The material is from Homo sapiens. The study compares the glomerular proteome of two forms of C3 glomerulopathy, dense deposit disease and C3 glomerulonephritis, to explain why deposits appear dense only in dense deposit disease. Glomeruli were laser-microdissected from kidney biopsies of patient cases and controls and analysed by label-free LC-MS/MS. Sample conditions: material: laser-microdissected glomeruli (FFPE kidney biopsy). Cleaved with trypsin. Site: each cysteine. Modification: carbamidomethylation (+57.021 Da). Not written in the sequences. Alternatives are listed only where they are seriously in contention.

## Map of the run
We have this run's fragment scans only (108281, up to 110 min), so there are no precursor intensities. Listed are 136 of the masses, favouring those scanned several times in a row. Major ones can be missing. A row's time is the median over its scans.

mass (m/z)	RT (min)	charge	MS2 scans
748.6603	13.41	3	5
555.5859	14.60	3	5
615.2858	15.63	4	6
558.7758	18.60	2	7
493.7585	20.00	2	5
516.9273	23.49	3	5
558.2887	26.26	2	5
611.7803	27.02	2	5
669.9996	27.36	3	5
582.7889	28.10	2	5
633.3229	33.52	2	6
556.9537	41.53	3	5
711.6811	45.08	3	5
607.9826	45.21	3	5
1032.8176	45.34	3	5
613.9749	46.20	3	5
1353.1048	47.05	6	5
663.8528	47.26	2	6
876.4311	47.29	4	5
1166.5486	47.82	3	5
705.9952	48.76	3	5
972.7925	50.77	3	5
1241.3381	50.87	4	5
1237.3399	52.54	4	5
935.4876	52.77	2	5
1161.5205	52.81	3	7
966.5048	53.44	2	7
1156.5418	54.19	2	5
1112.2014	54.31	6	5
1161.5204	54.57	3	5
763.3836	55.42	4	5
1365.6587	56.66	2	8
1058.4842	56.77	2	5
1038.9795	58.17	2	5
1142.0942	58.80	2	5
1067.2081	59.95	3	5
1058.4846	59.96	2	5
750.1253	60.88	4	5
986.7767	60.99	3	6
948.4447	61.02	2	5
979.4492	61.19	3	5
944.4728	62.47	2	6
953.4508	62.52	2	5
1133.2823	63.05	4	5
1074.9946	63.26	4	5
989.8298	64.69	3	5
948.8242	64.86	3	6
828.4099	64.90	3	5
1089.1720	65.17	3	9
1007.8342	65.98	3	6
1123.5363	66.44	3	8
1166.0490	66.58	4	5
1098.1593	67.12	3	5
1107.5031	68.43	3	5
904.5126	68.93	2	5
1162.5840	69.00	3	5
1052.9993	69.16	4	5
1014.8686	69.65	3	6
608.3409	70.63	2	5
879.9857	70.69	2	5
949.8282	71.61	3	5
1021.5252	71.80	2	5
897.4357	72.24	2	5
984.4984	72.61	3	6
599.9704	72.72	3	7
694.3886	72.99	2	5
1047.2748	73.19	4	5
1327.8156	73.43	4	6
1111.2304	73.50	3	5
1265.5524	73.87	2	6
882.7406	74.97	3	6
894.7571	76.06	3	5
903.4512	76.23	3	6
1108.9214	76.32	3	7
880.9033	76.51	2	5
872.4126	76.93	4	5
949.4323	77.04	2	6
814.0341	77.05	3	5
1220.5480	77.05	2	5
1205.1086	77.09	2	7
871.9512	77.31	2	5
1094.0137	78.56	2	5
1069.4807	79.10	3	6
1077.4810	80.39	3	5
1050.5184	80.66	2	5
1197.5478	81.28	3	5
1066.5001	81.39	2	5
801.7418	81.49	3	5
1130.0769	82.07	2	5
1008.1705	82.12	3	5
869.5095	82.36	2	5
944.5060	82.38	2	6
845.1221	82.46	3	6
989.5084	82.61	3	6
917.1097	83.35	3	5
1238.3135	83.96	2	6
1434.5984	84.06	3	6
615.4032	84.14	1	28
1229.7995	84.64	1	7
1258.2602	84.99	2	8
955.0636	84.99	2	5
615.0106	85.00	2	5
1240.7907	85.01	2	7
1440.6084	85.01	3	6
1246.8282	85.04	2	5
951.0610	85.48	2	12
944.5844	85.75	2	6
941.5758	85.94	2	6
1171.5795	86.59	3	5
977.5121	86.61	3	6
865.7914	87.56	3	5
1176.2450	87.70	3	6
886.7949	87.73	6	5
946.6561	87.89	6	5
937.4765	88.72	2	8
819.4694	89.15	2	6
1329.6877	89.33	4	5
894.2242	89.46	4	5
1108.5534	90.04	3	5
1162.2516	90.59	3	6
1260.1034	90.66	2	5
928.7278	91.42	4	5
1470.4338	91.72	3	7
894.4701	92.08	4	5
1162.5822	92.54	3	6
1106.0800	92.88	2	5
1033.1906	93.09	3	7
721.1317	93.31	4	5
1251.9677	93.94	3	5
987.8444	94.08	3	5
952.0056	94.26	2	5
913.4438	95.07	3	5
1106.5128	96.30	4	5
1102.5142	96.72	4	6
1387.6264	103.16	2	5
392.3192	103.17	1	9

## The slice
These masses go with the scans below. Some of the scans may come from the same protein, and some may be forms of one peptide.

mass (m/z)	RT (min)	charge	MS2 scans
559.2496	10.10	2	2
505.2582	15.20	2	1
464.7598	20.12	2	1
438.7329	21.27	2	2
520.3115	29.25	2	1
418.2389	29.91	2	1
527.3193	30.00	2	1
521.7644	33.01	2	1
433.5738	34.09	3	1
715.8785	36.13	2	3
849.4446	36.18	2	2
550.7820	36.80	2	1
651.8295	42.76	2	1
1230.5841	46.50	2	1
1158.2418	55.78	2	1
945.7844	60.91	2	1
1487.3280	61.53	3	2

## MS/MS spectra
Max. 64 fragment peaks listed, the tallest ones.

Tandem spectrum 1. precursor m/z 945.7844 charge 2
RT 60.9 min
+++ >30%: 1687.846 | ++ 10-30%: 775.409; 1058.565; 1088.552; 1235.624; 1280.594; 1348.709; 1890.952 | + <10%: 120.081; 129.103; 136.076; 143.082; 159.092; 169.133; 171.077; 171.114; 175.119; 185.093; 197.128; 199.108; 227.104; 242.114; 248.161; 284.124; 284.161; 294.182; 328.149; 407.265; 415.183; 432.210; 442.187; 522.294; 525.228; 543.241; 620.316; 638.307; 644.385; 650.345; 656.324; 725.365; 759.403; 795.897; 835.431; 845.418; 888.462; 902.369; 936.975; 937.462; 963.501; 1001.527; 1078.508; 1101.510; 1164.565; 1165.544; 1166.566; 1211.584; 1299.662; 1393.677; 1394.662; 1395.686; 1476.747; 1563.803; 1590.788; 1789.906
Fragment assignments: -
Rank 1: no peptide assigned

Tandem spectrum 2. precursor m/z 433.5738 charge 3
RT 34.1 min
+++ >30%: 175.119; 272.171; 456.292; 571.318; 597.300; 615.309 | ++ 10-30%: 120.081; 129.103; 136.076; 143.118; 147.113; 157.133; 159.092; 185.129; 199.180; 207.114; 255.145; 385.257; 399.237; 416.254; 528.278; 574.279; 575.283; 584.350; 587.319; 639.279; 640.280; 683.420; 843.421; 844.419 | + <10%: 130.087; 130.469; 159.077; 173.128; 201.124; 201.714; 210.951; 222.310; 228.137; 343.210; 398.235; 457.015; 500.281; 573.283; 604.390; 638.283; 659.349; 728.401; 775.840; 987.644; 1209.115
Fragment assignments: [(175.12, "y1+ +R"), (272.17, "y2+ +P"), (385.26, "y3+ +L"), (456.29, "y4+ +A"), (571.32, "y5+ +D"), (399.24, "b3+ +RLE"), (528.28, "b4+ +E"), (615.31, "b5+ +S"), (728.40, "b6+ +L"), (843.42, "b7+ +D"), (255.15, "y2-NH3+"), (597.30, "b5-H2O+"), (500.28, "a4+"), (157.13, "internal AL-CO"), (173.13, "internal SL-CO"), (185.13, "internal AL"), (201.12, "internal SL"), (844.42, "b7+ 13C")]
Rank 1: RLEESLDALPR [confident]
Source protein: Rho family-interacting cell polarization regulator 1 (RIPOR1, Q6ZS17)

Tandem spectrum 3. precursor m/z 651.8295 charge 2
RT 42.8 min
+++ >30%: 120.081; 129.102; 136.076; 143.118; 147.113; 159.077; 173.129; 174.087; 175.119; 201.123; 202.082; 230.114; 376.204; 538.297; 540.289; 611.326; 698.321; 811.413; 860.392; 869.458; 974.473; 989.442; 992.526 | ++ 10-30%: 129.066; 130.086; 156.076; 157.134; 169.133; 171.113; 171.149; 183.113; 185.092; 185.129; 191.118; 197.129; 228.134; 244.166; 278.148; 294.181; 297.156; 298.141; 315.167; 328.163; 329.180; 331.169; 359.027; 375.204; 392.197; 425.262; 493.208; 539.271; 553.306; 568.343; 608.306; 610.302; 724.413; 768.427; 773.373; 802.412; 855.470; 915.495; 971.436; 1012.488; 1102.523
Fragment assignments: [(156.08, "y1+ +H"), (328.16, "y3+ +TA"), (538.30, "y5+ +PL"), (698.32, "y6+ +C"), (811.41, "y7+ +L"), (974.47, "y8+ +Y"), (159.08, "b2+ +TG"), (230.11, "b3+ +A"), (329.18, "b4+ +V"), (228.13, "internal GAV"), (136.08, "imm(Y)")]
Rank 1: TGAVYLCPLTAH [confident]
Source protein: Integrin alpha-3 (ITGA3, P26006)

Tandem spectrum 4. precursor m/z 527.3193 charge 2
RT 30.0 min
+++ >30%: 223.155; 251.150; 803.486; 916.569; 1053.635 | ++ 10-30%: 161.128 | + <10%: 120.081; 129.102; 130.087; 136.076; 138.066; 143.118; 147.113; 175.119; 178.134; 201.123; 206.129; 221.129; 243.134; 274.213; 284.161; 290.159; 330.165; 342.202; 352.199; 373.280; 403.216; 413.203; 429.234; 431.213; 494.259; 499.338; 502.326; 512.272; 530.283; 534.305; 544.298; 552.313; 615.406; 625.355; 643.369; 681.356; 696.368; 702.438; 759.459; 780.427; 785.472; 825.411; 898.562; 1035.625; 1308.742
Fragment assignments: -
Rank 1: no reliable match

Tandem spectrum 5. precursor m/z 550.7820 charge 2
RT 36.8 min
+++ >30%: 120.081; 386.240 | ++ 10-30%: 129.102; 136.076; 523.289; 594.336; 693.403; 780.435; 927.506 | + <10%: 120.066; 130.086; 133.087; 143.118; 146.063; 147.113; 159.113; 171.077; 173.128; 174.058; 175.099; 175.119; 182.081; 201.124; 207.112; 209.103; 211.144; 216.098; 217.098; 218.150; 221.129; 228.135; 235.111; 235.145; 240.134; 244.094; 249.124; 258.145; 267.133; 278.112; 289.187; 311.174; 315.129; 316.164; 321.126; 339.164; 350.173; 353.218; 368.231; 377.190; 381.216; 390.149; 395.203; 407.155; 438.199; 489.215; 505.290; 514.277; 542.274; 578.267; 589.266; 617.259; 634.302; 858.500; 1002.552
Fragment assignments: [(147.11, "y1+ +K"), (218.15, "y2+ +A"), (289.19, "y3+ +A"), (386.24, "y4+ +P"), (594.34, "y6+ +AH"), (693.40, "y7+ +V"), (780.44, "y8+ +S"), (927.51, "y9+ +F"), (174.06, "b1+ +[Delta:H(2)C(2)]-M[Oxidation]"), (321.13, "b2+ +F"), (578.27, "b5+ +SVA"), (129.10, "y1-H2O+"), (130.09, "y1-NH3+"), (201.12, "y2-NH3+"), (368.23, "y4-H2O+"), (390.15, "b3-H2O+"), (489.22, "b4-H2O+"), (146.06, "a1+"), (542.27, "precursor-NH3++"), (209.10, "internal AH"), (240.13, "internal PAA"), (258.15, "internal SVA"), (377.19, "internal AHPA"), (395.20, "internal SVAH"), (120.08, "imm(F)")]
Rank 1: [Delta:H(2)C(2)]-M[Oxidation]FSVAHPAAK [probable]
Source protein: Rho family-interacting cell polarization regulator 1 (RIPOR1, Q6ZS17)

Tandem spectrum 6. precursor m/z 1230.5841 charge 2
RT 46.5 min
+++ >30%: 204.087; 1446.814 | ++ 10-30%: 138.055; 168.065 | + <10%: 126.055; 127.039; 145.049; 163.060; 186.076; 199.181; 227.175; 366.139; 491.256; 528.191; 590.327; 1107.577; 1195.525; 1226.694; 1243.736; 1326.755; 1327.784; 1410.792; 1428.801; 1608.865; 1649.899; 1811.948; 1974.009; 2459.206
Fragment assignments: [(491.26, "y4+"), (590.33, "y5+ +V"), (227.18, "b2+ +LL"), (199.18, "a2+"), (138.06, "HexNAc fragment oxonium"), (168.07, "HexNAc-2H2O oxonium"), (186.08, "HexNAc-H2O oxonium"), (204.09, "HexNAc oxonium"), (366.14, "HexHexNAc oxonium"), (528.19, "Hex2HexNAc oxonium"), (1243.74, "Y0+"), (1446.81, "Y1+"), (1649.90, "Y2+"), (1811.95, "Y3+"), (1974.01, "Y4+")]
Rank 1: LLLSIN[Glycan:HexNAc2Hex5]VTNTR [probable]
Source protein: Integrin alpha-3 (ITGA3, P26006)

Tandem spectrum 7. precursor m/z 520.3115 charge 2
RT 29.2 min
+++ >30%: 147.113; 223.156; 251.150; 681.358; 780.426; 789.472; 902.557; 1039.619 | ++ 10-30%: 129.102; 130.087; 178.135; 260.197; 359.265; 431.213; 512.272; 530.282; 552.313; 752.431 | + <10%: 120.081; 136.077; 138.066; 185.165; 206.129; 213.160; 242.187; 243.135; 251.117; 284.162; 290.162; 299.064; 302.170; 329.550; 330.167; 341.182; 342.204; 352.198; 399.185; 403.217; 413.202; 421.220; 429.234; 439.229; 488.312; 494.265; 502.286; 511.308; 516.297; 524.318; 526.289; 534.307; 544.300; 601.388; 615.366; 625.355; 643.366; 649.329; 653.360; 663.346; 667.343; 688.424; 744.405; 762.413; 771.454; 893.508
Fragment assignments: [(147.11, "y1+ +K"), (260.20, "y2+ +I"), (359.27, "y3+ +V"), (488.31, "y4+ +E"), (601.39, "y5+ +L"), (688.42, "y6+ +S"), (789.47, "y7+ +T"), (902.56, "y8+ +I"), (251.15, "b2+ +HI"), (352.20, "b3+ +T"), (439.23, "b4+ +S"), (552.31, "b5+ +L"), (681.36, "b6+ +E"), (341.18, "b6++"), (780.43, "b7+ +V"), (893.51, "b8+ +I"), (129.10, "y1-H2O+"), (130.09, "y1-NH3+"), (242.19, "y2-H2O+"), (771.45, "y7-H2O+"), (421.22, "b4-H2O+"), (534.31, "b5-H2O+"), (663.35, "b6-H2O+"), (762.41, "b7-H2O+"), (223.16, "a2+"), (524.32, "a5+"), (653.36, "a6+"), (752.43, "a7+"), (511.31, "precursor-H2O++"), (1039.62, "precursor+"), (185.17, "internal VI-CO"), (213.16, "internal VI"), (243.14, "internal LE"), (284.16, "internal ITS-H2O"), (302.17, "internal ITS"), (330.17, "internal SLE"), (342.20, "internal LEV"), (429.23, "internal SLEV"), (431.21, "internal TSLE")]
Rank 1: HITSLEVIK [confident]
Source protein: Platelet factor 4 (PF4, P02776) (or a close relative)

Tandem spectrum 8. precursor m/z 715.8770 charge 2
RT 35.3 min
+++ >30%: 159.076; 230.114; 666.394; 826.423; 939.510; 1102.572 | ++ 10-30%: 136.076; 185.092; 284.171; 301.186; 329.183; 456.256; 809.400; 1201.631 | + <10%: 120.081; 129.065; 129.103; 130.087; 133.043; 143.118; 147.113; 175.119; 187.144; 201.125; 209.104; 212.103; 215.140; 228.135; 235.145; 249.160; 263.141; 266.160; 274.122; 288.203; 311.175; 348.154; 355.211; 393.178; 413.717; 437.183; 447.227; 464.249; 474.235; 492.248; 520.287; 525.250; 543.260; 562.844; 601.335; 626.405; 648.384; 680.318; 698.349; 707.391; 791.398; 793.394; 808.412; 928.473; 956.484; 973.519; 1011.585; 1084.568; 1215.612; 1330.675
Relative to scan 3, the neutral mass is about 128.09 Da heavier. Recurring here: that scan's b2+, b3+ and b4+. Moved by the same mass: scan 3's y1+ to 284.17 (y2+ here), y3+ to 456.26 (y4+ here), y5+ to 666.39 (y6+ here), y6+ to 826.42 (y7+ here), y7+ to 939.51 (y8+ here).
Fragment assignments: [(147.11, "y1+ +K"), (284.17, "y2+ +H"), (355.21, "y3+ +A"), (456.26, "y4+ +T"), (666.39, "y6+ +PL"), (826.42, "y7+ +C"), (413.72, "y7++"), (939.51, "y8+ +L"), (1102.57, "y9+ +Y"), (1201.63, "y10+ +V"), (159.08, "b2+ +TG"), (230.11, "b3+ +A"), (329.18, "b4+ +V"), (492.25, "b5+ +Y"), (129.10, "y1-H2O+"), (130.09, "y1-NH3+"), (266.16, "y2-H2O+"), (648.38, "y6-H2O+"), (808.41, "y7-H2O+"), (809.40, "y7-NH3+"), (1084.57, "y9-H2O+"), (212.10, "b3-H2O+"), (311.18, "b4-H2O+"), (474.24, "b5-H2O+"), (301.19, "a4+"), (464.25, "a5+"), (129.07, "internal GA"), (187.14, "internal LT-CO"), (209.10, "internal AH"), (215.14, "internal LT"), (228.14, "internal GAV"), (235.15, "internal VY-CO"), (263.14, "internal VY"), (274.12, "internal LC"), (437.18, "internal YLC"), (520.29, "internal PLTAH"), (133.04, "imm(C(cam))"), (136.08, "imm(Y)")]
Rank 1: TGAVYLCPLTAHK [confident]
Source protein: Integrin alpha-3 (ITGA3, P26006)

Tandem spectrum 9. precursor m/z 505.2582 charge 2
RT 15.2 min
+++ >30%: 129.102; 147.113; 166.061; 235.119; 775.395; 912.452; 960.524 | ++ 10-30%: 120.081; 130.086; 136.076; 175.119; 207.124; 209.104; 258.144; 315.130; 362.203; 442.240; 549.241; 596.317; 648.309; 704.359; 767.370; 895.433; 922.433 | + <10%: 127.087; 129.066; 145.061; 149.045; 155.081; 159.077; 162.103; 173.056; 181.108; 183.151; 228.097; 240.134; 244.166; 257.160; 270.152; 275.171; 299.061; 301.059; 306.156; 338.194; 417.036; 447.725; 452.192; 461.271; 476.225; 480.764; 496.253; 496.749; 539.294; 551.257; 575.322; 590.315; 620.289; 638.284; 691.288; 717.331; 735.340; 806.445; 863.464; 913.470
Fragment assignments: [(147.11, "y1+ +K"), (275.17, "y2+ +Q"), (362.20, "y3+ +S"), (461.27, "y4+ +V"), (590.32, "y5+ +E"), (704.36, "y6+ +N"), (775.40, "y7+ +A"), (912.45, "y8+ +H"), (235.12, "b2+ +PH"), (306.16, "b3+ +A"), (549.24, "b5+ +NE"), (648.31, "b6+ +V"), (735.34, "b7+ +S"), (129.10, "y1-H2O+"), (130.09, "y1-NH3+"), (257.16, "y2-H2O+"), (258.14, "y2-NH3+"), (895.43, "y8-NH3+"), (447.73, "y8-H2O++"), (717.33, "b7-H2O+"), (207.12, "a2+"), (496.25, "precursor-H2O++"), (496.75, "precursor-NH3++"), (181.11, "internal HA-CO"), (209.10, "internal HA"), (315.13, "internal ANE"), (452.19, "internal HANE")]
Rank 1: PHANEVSQK [confident]
Source protein: Apolipoprotein A-IV (APOA4, P06727)

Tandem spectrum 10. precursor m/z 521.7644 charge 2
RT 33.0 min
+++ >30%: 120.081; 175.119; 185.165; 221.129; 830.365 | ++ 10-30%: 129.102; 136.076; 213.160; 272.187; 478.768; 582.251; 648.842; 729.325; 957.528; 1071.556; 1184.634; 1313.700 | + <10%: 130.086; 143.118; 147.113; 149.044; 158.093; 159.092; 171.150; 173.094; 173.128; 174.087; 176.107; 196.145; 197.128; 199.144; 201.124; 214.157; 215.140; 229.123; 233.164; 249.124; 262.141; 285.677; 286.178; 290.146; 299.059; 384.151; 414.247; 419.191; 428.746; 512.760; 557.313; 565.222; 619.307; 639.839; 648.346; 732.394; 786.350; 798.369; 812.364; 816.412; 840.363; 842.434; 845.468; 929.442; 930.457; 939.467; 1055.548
Fragment assignments: [(175.12, "y1+ +R"), (290.15, "y2+ +D"), (419.19, "y3+ +E"), (582.25, "y4+ +Y"), (729.33, "y5+ +F"), (830.37, "y6+ +T"), (929.44, "y7+ +V"), (213.16, "b2+ +LV"), (158.09, "y1-NH3+"), (565.22, "y4-NH3+"), (812.36, "y6-H2O+"), (185.17, "a2+"), (512.76, "precursor-H2O++"), (173.13, "internal VT-CO"), (201.12, "internal VT"), (221.13, "internal TF-CO"), (249.12, "internal TF"), (120.08, "imm(F)"), (136.08, "imm(Y)")]
Rank 1: LVTFYEDR [confident]
Source protein: Ketimine reductase mu-crystallin (CRYM, Q14894)

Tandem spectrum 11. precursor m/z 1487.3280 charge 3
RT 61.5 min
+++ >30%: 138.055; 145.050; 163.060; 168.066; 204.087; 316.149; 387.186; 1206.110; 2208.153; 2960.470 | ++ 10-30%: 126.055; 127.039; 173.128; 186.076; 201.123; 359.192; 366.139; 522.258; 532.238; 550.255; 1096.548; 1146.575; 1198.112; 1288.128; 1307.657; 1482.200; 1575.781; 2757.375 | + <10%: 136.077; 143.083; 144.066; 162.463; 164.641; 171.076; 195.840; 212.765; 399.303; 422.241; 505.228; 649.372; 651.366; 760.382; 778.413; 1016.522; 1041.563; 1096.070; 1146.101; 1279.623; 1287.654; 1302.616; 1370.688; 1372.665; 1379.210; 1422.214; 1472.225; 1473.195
Fragment assignments: [(422.24, "y3+ +FQK"), (649.37, "y5+ +VQ"), (778.41, "y6+ +E"), (1016.52, "y8+ +HT"), (1372.67, "y11+ +LEN"), (2208.15, "y19+"), (201.12, "b2+ +SL"), (316.15, "b3+ +D"), (387.19, "b4+ +A"), (550.26, "b5+ +Y"), (760.38, "b7+ +PI"), (1096.07, "y19-NH3++"), (532.24, "b5-H2O+"), (173.13, "a2+"), (359.19, "a4+"), (522.26, "a5+"), (138.06, "HexNAc fragment oxonium"), (144.07, "HexNAc fragment oxonium"), (168.07, "HexNAc-2H2O oxonium"), (186.08, "HexNAc-H2O oxonium"), (204.09, "HexNAc oxonium"), (366.14, "HexHexNAc oxonium"), (1379.21, "Y0++"), (2757.38, "Y0+"), (2960.47, "Y1+"), (136.08, "imm(Y)")]
Rank 1: SLDAYPILNQAQALEN[Glycan:HexNAc2Hex8]HTEVQFQK [probable]
Source protein: Integrin alpha-3 (ITGA3, P26006)

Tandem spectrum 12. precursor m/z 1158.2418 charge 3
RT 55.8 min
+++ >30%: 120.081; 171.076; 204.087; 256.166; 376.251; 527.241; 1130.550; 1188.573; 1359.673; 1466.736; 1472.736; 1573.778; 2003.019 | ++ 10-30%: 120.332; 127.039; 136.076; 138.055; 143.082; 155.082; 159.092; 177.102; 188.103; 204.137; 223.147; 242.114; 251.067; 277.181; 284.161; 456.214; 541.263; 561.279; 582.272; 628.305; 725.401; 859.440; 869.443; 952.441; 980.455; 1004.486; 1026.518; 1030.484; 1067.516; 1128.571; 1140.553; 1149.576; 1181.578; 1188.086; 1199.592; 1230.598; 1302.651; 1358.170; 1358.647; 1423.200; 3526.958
Fragment assignments: [(204.14, "y2+ +GK"), (561.28, "y5+ +DEL"), (859.44, "y9+"), (2003.02, "y19+"), (1188.57, "y22++ +DEQ[Deamidated]"), (1302.65, "y24++ +EV"), (1423.20, "y26++ +LQ"), (1466.74, "y27++ +S"), (628.31, "b6+"), (869.44, "b8+ +LQ"), (1358.17, "y25-NH3++"), (1181.58, "b21-H2O++"), (242.11, "internal SGP"), (136.08, "imm(Y)"), (159.09, "imm(W)")]
Rank 1: WSGPLSLQEVDEQ[Deamidated]PQHPLHVTYAGAAVDELGK [possible]; WSGPLSLQ[Deamidated]EVDEQPQHPLHVTYAGAAVDELGK [unlikely]; WSGPLSLQEVDEQPQHPLHVTYAGAAVDELGK at M+1 [unlikely]
Source protein: Phosphatidylethanolamine-binding protein 1 (PEBP1, P30086), if the peptide is right

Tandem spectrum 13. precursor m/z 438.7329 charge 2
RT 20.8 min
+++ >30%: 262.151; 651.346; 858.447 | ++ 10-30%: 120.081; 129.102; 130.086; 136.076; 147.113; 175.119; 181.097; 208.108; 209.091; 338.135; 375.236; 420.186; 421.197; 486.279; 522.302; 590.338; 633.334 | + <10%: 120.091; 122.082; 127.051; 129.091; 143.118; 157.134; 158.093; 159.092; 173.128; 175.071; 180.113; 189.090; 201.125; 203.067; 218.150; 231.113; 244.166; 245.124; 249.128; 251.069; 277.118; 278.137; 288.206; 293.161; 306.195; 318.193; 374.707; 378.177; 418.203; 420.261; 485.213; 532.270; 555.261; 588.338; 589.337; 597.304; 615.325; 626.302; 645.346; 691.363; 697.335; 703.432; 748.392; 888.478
Fragment assignments: [(175.12, "y1+ +R"), (262.15, "y2+ +S"), (375.24, "y3+ +I"), (522.30, "y4+ +F"), (651.35, "y5+ +Q[Deamidated]"), (748.39, "y6+ +P"), (374.71, "y6++"), (158.09, "y1-NH3+"), (245.12, "y2-NH3+"), (633.33, "y5-H2O+"), (208.11, "b2-H2O+"), (209.09, "b2-NH3+"), (338.14, "b3-NH3+"), (597.30, "b5-H2O+"), (120.08, "imm(F)")]
Rank 1: QPQ[Deamidated]FISR [confident]
Source protein: Vitronectin (VTN, P04004) (or a close relative)

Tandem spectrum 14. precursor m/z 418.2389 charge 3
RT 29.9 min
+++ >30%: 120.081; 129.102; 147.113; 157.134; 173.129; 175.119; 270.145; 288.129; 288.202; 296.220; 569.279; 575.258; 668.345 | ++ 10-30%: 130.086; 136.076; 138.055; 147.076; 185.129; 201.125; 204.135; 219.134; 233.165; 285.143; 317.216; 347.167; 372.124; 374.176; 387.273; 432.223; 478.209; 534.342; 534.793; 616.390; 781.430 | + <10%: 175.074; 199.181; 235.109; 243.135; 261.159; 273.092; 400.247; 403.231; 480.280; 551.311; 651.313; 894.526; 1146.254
Fragment assignments: [(147.11, "y1+ +K"), (261.16, "y2+ +N"), (432.22, "y4+ +GN"), (569.28, "y5+ +H"), (285.14, "y5++"), (668.35, "y6+ +V"), (781.43, "y7+ +L"), (894.53, "y8+ +L"), (534.79, "y10++ +SS"), (185.13, "b2+ +AL"), (129.10, "y1-H2O+"), (130.09, "y1-NH3+"), (651.31, "y6-NH3+"), (157.13, "a2+")]
Rank 1: ALSSLLVHGNNK [confident]
Source protein: Rho family-interacting cell polarization regulator 1 (RIPOR1, Q6ZS17)

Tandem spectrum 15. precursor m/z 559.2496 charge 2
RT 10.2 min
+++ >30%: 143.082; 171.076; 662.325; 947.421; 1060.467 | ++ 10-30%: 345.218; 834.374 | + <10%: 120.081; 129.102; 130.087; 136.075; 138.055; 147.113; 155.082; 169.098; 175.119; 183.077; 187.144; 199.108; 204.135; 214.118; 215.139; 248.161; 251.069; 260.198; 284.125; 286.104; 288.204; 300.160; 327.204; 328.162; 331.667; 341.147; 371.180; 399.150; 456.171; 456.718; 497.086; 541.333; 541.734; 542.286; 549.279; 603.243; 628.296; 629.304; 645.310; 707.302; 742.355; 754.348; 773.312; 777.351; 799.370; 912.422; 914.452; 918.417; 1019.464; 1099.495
Fragment assignments: [(147.11, "y1+ +K"), (248.16, "y2+ +T"), (662.33, "y5+ +HNY"), (331.67, "y5++"), (777.35, "y6+ +D"), (341.15, "b4+"), (456.17, "b5+ +D"), (129.10, "y1-H2O+"), (130.09, "y1-NH3+"), (136.08, "imm(Y)")]
Rank 1: EGGPDHNYTK [possible]; EGPGDHNYTK [unlikely]
These differ by one swap of neighbours.
Source protein: Low-density lipoprotein receptor-related protein 4 (LRP4, O75096), if the peptide is right

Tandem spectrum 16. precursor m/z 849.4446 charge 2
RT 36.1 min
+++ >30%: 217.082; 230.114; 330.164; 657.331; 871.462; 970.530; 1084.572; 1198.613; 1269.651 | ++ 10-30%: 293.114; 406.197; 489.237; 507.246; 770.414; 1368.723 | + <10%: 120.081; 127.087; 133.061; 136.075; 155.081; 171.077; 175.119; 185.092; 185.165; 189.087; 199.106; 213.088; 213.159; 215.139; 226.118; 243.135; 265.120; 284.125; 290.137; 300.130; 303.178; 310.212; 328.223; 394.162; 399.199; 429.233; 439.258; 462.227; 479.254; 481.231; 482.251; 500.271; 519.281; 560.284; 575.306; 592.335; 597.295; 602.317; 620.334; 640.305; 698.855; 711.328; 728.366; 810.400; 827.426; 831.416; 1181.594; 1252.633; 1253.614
Fragment assignments: [(175.12, "y1+ +R"), (303.18, "y2+ +Q"), (489.24, "y4+ +GE"), (560.28, "y5+ +A"), (657.33, "y6+ +P"), (770.41, "y7+ +L"), (871.46, "y8+ +T"), (970.53, "y9+ +V"), (1084.57, "y10+ +N"), (1198.61, "y11+ +N"), (1269.65, "y12+ +A"), (1368.72, "y13+ +V"), (217.08, "b2+ +SE"), (330.16, "b3+ +L"), (429.23, "b4+ +V"), (500.27, "b5+ +A"), (827.43, "b8+ +NNV"), (640.31, "y6-NH3+"), (1181.59, "y11-NH3+"), (1252.63, "y12-NH3+"), (711.33, "b7-NH3+"), (810.40, "b8-NH3+"), (189.09, "a2+"), (185.17, "internal LV-CO"), (213.16, "internal LV"), (215.14, "internal TL"), (226.12, "internal PAG"), (243.14, "internal EL"), (300.13, "internal ANN"), (399.20, "internal VANN")]
Rank 1: SELVANNVTLPAGEQR [confident]
Source protein: Lamina-associated polypeptide 2, isoforms beta/gamma (TMPO, P42167)

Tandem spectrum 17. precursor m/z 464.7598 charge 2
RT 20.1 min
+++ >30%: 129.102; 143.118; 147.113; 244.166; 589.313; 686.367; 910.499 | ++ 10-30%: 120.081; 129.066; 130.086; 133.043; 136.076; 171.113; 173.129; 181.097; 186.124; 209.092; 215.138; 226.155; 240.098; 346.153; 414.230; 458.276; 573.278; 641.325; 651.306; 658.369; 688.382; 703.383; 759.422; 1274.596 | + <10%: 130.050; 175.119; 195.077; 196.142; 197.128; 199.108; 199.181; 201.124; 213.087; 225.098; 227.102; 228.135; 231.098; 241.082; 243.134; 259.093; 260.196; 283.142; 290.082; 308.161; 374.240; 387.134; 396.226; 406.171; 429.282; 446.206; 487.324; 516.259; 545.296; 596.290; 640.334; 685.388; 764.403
Fragment assignments: [(147.11, "y1+ +K"), (260.20, "y2+ +L"), (374.24, "y3+ +N"), (487.32, "y4+ +I"), (244.17, "y4++"), (129.10, "y1-H2O+"), (130.09, "y1-NH3+"), (685.39, "y6-H2O+"), (686.37, "y6-NH3+"), (209.09, "b2-NH3+"), (651.31, "b6-H2O+")]
Rank 1: QPESINLK [confident]
Source protein: Partitioning defective 3 homolog B (PARD3B, Q8TEW8)
Likely interfering peptide: AVGDKLPECEAVCGKPK/4 at m/z 465.24, with b2+ 171.11, b3+ 228.14, y4+ 429.28, y5+ 589.31, y6+ 688.38, y7+ 759.42

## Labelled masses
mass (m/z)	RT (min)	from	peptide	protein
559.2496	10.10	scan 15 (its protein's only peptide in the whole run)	EGGPDHNYTK (uncertain)	LRP4, if the peptide is right (rests on one peptide)
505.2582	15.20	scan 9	PHANEVSQK	APOA4
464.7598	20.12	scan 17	QPESINLK	PARD3B
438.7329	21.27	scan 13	QPQ[Deamidated]FISR	VTN (or a close relative)
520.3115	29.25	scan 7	HITSLEVIK	PF4 (or a close relative)
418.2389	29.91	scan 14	ALSSLLVHGNNK	RIPOR1
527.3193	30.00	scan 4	unknown	-
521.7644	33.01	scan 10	LVTFYEDR	CRYM
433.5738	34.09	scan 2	RLEESLDALPR	RIPOR1
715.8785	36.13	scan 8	TGAVYLCPLTAHK	ITGA3
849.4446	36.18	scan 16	SELVANNVTLPAGEQR	TMPO
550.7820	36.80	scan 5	[Delta:H(2)C(2)]-M[Oxidation]FSVAHPAAK	RIPOR1
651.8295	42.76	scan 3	TGAVYLCPLTAH	ITGA3
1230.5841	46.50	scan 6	LLLSIN[Glycan:HexNAc2Hex5]VTNTR	ITGA3
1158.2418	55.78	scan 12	WSGPLSLQEVDEQ[Deamidated]PQHPLHVTYAGAAVDELGK (only a guess)	PEBP1, if the peptide is right
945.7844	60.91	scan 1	unknown	-
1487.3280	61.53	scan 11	SLDAYPILNQAQALEN[Glycan:HexNAc2Hex8]HTEVQFQK	ITGA3

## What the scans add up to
- Scans 2, 5 and 14: 3 peptides of Rho family-interacting cell polarization regulator 1 (RIPOR1, Q6ZS17). These scans cover residues 62-71, 1101-1112 and 1201-1211 of its 1223 residues.
- Scans 3, 6, 8 and 11: 4 peptides of Integrin alpha-3 (ITGA3, P26006). These scans cover residues 88-100, 590-613 and 651-661 of its 1051 residues.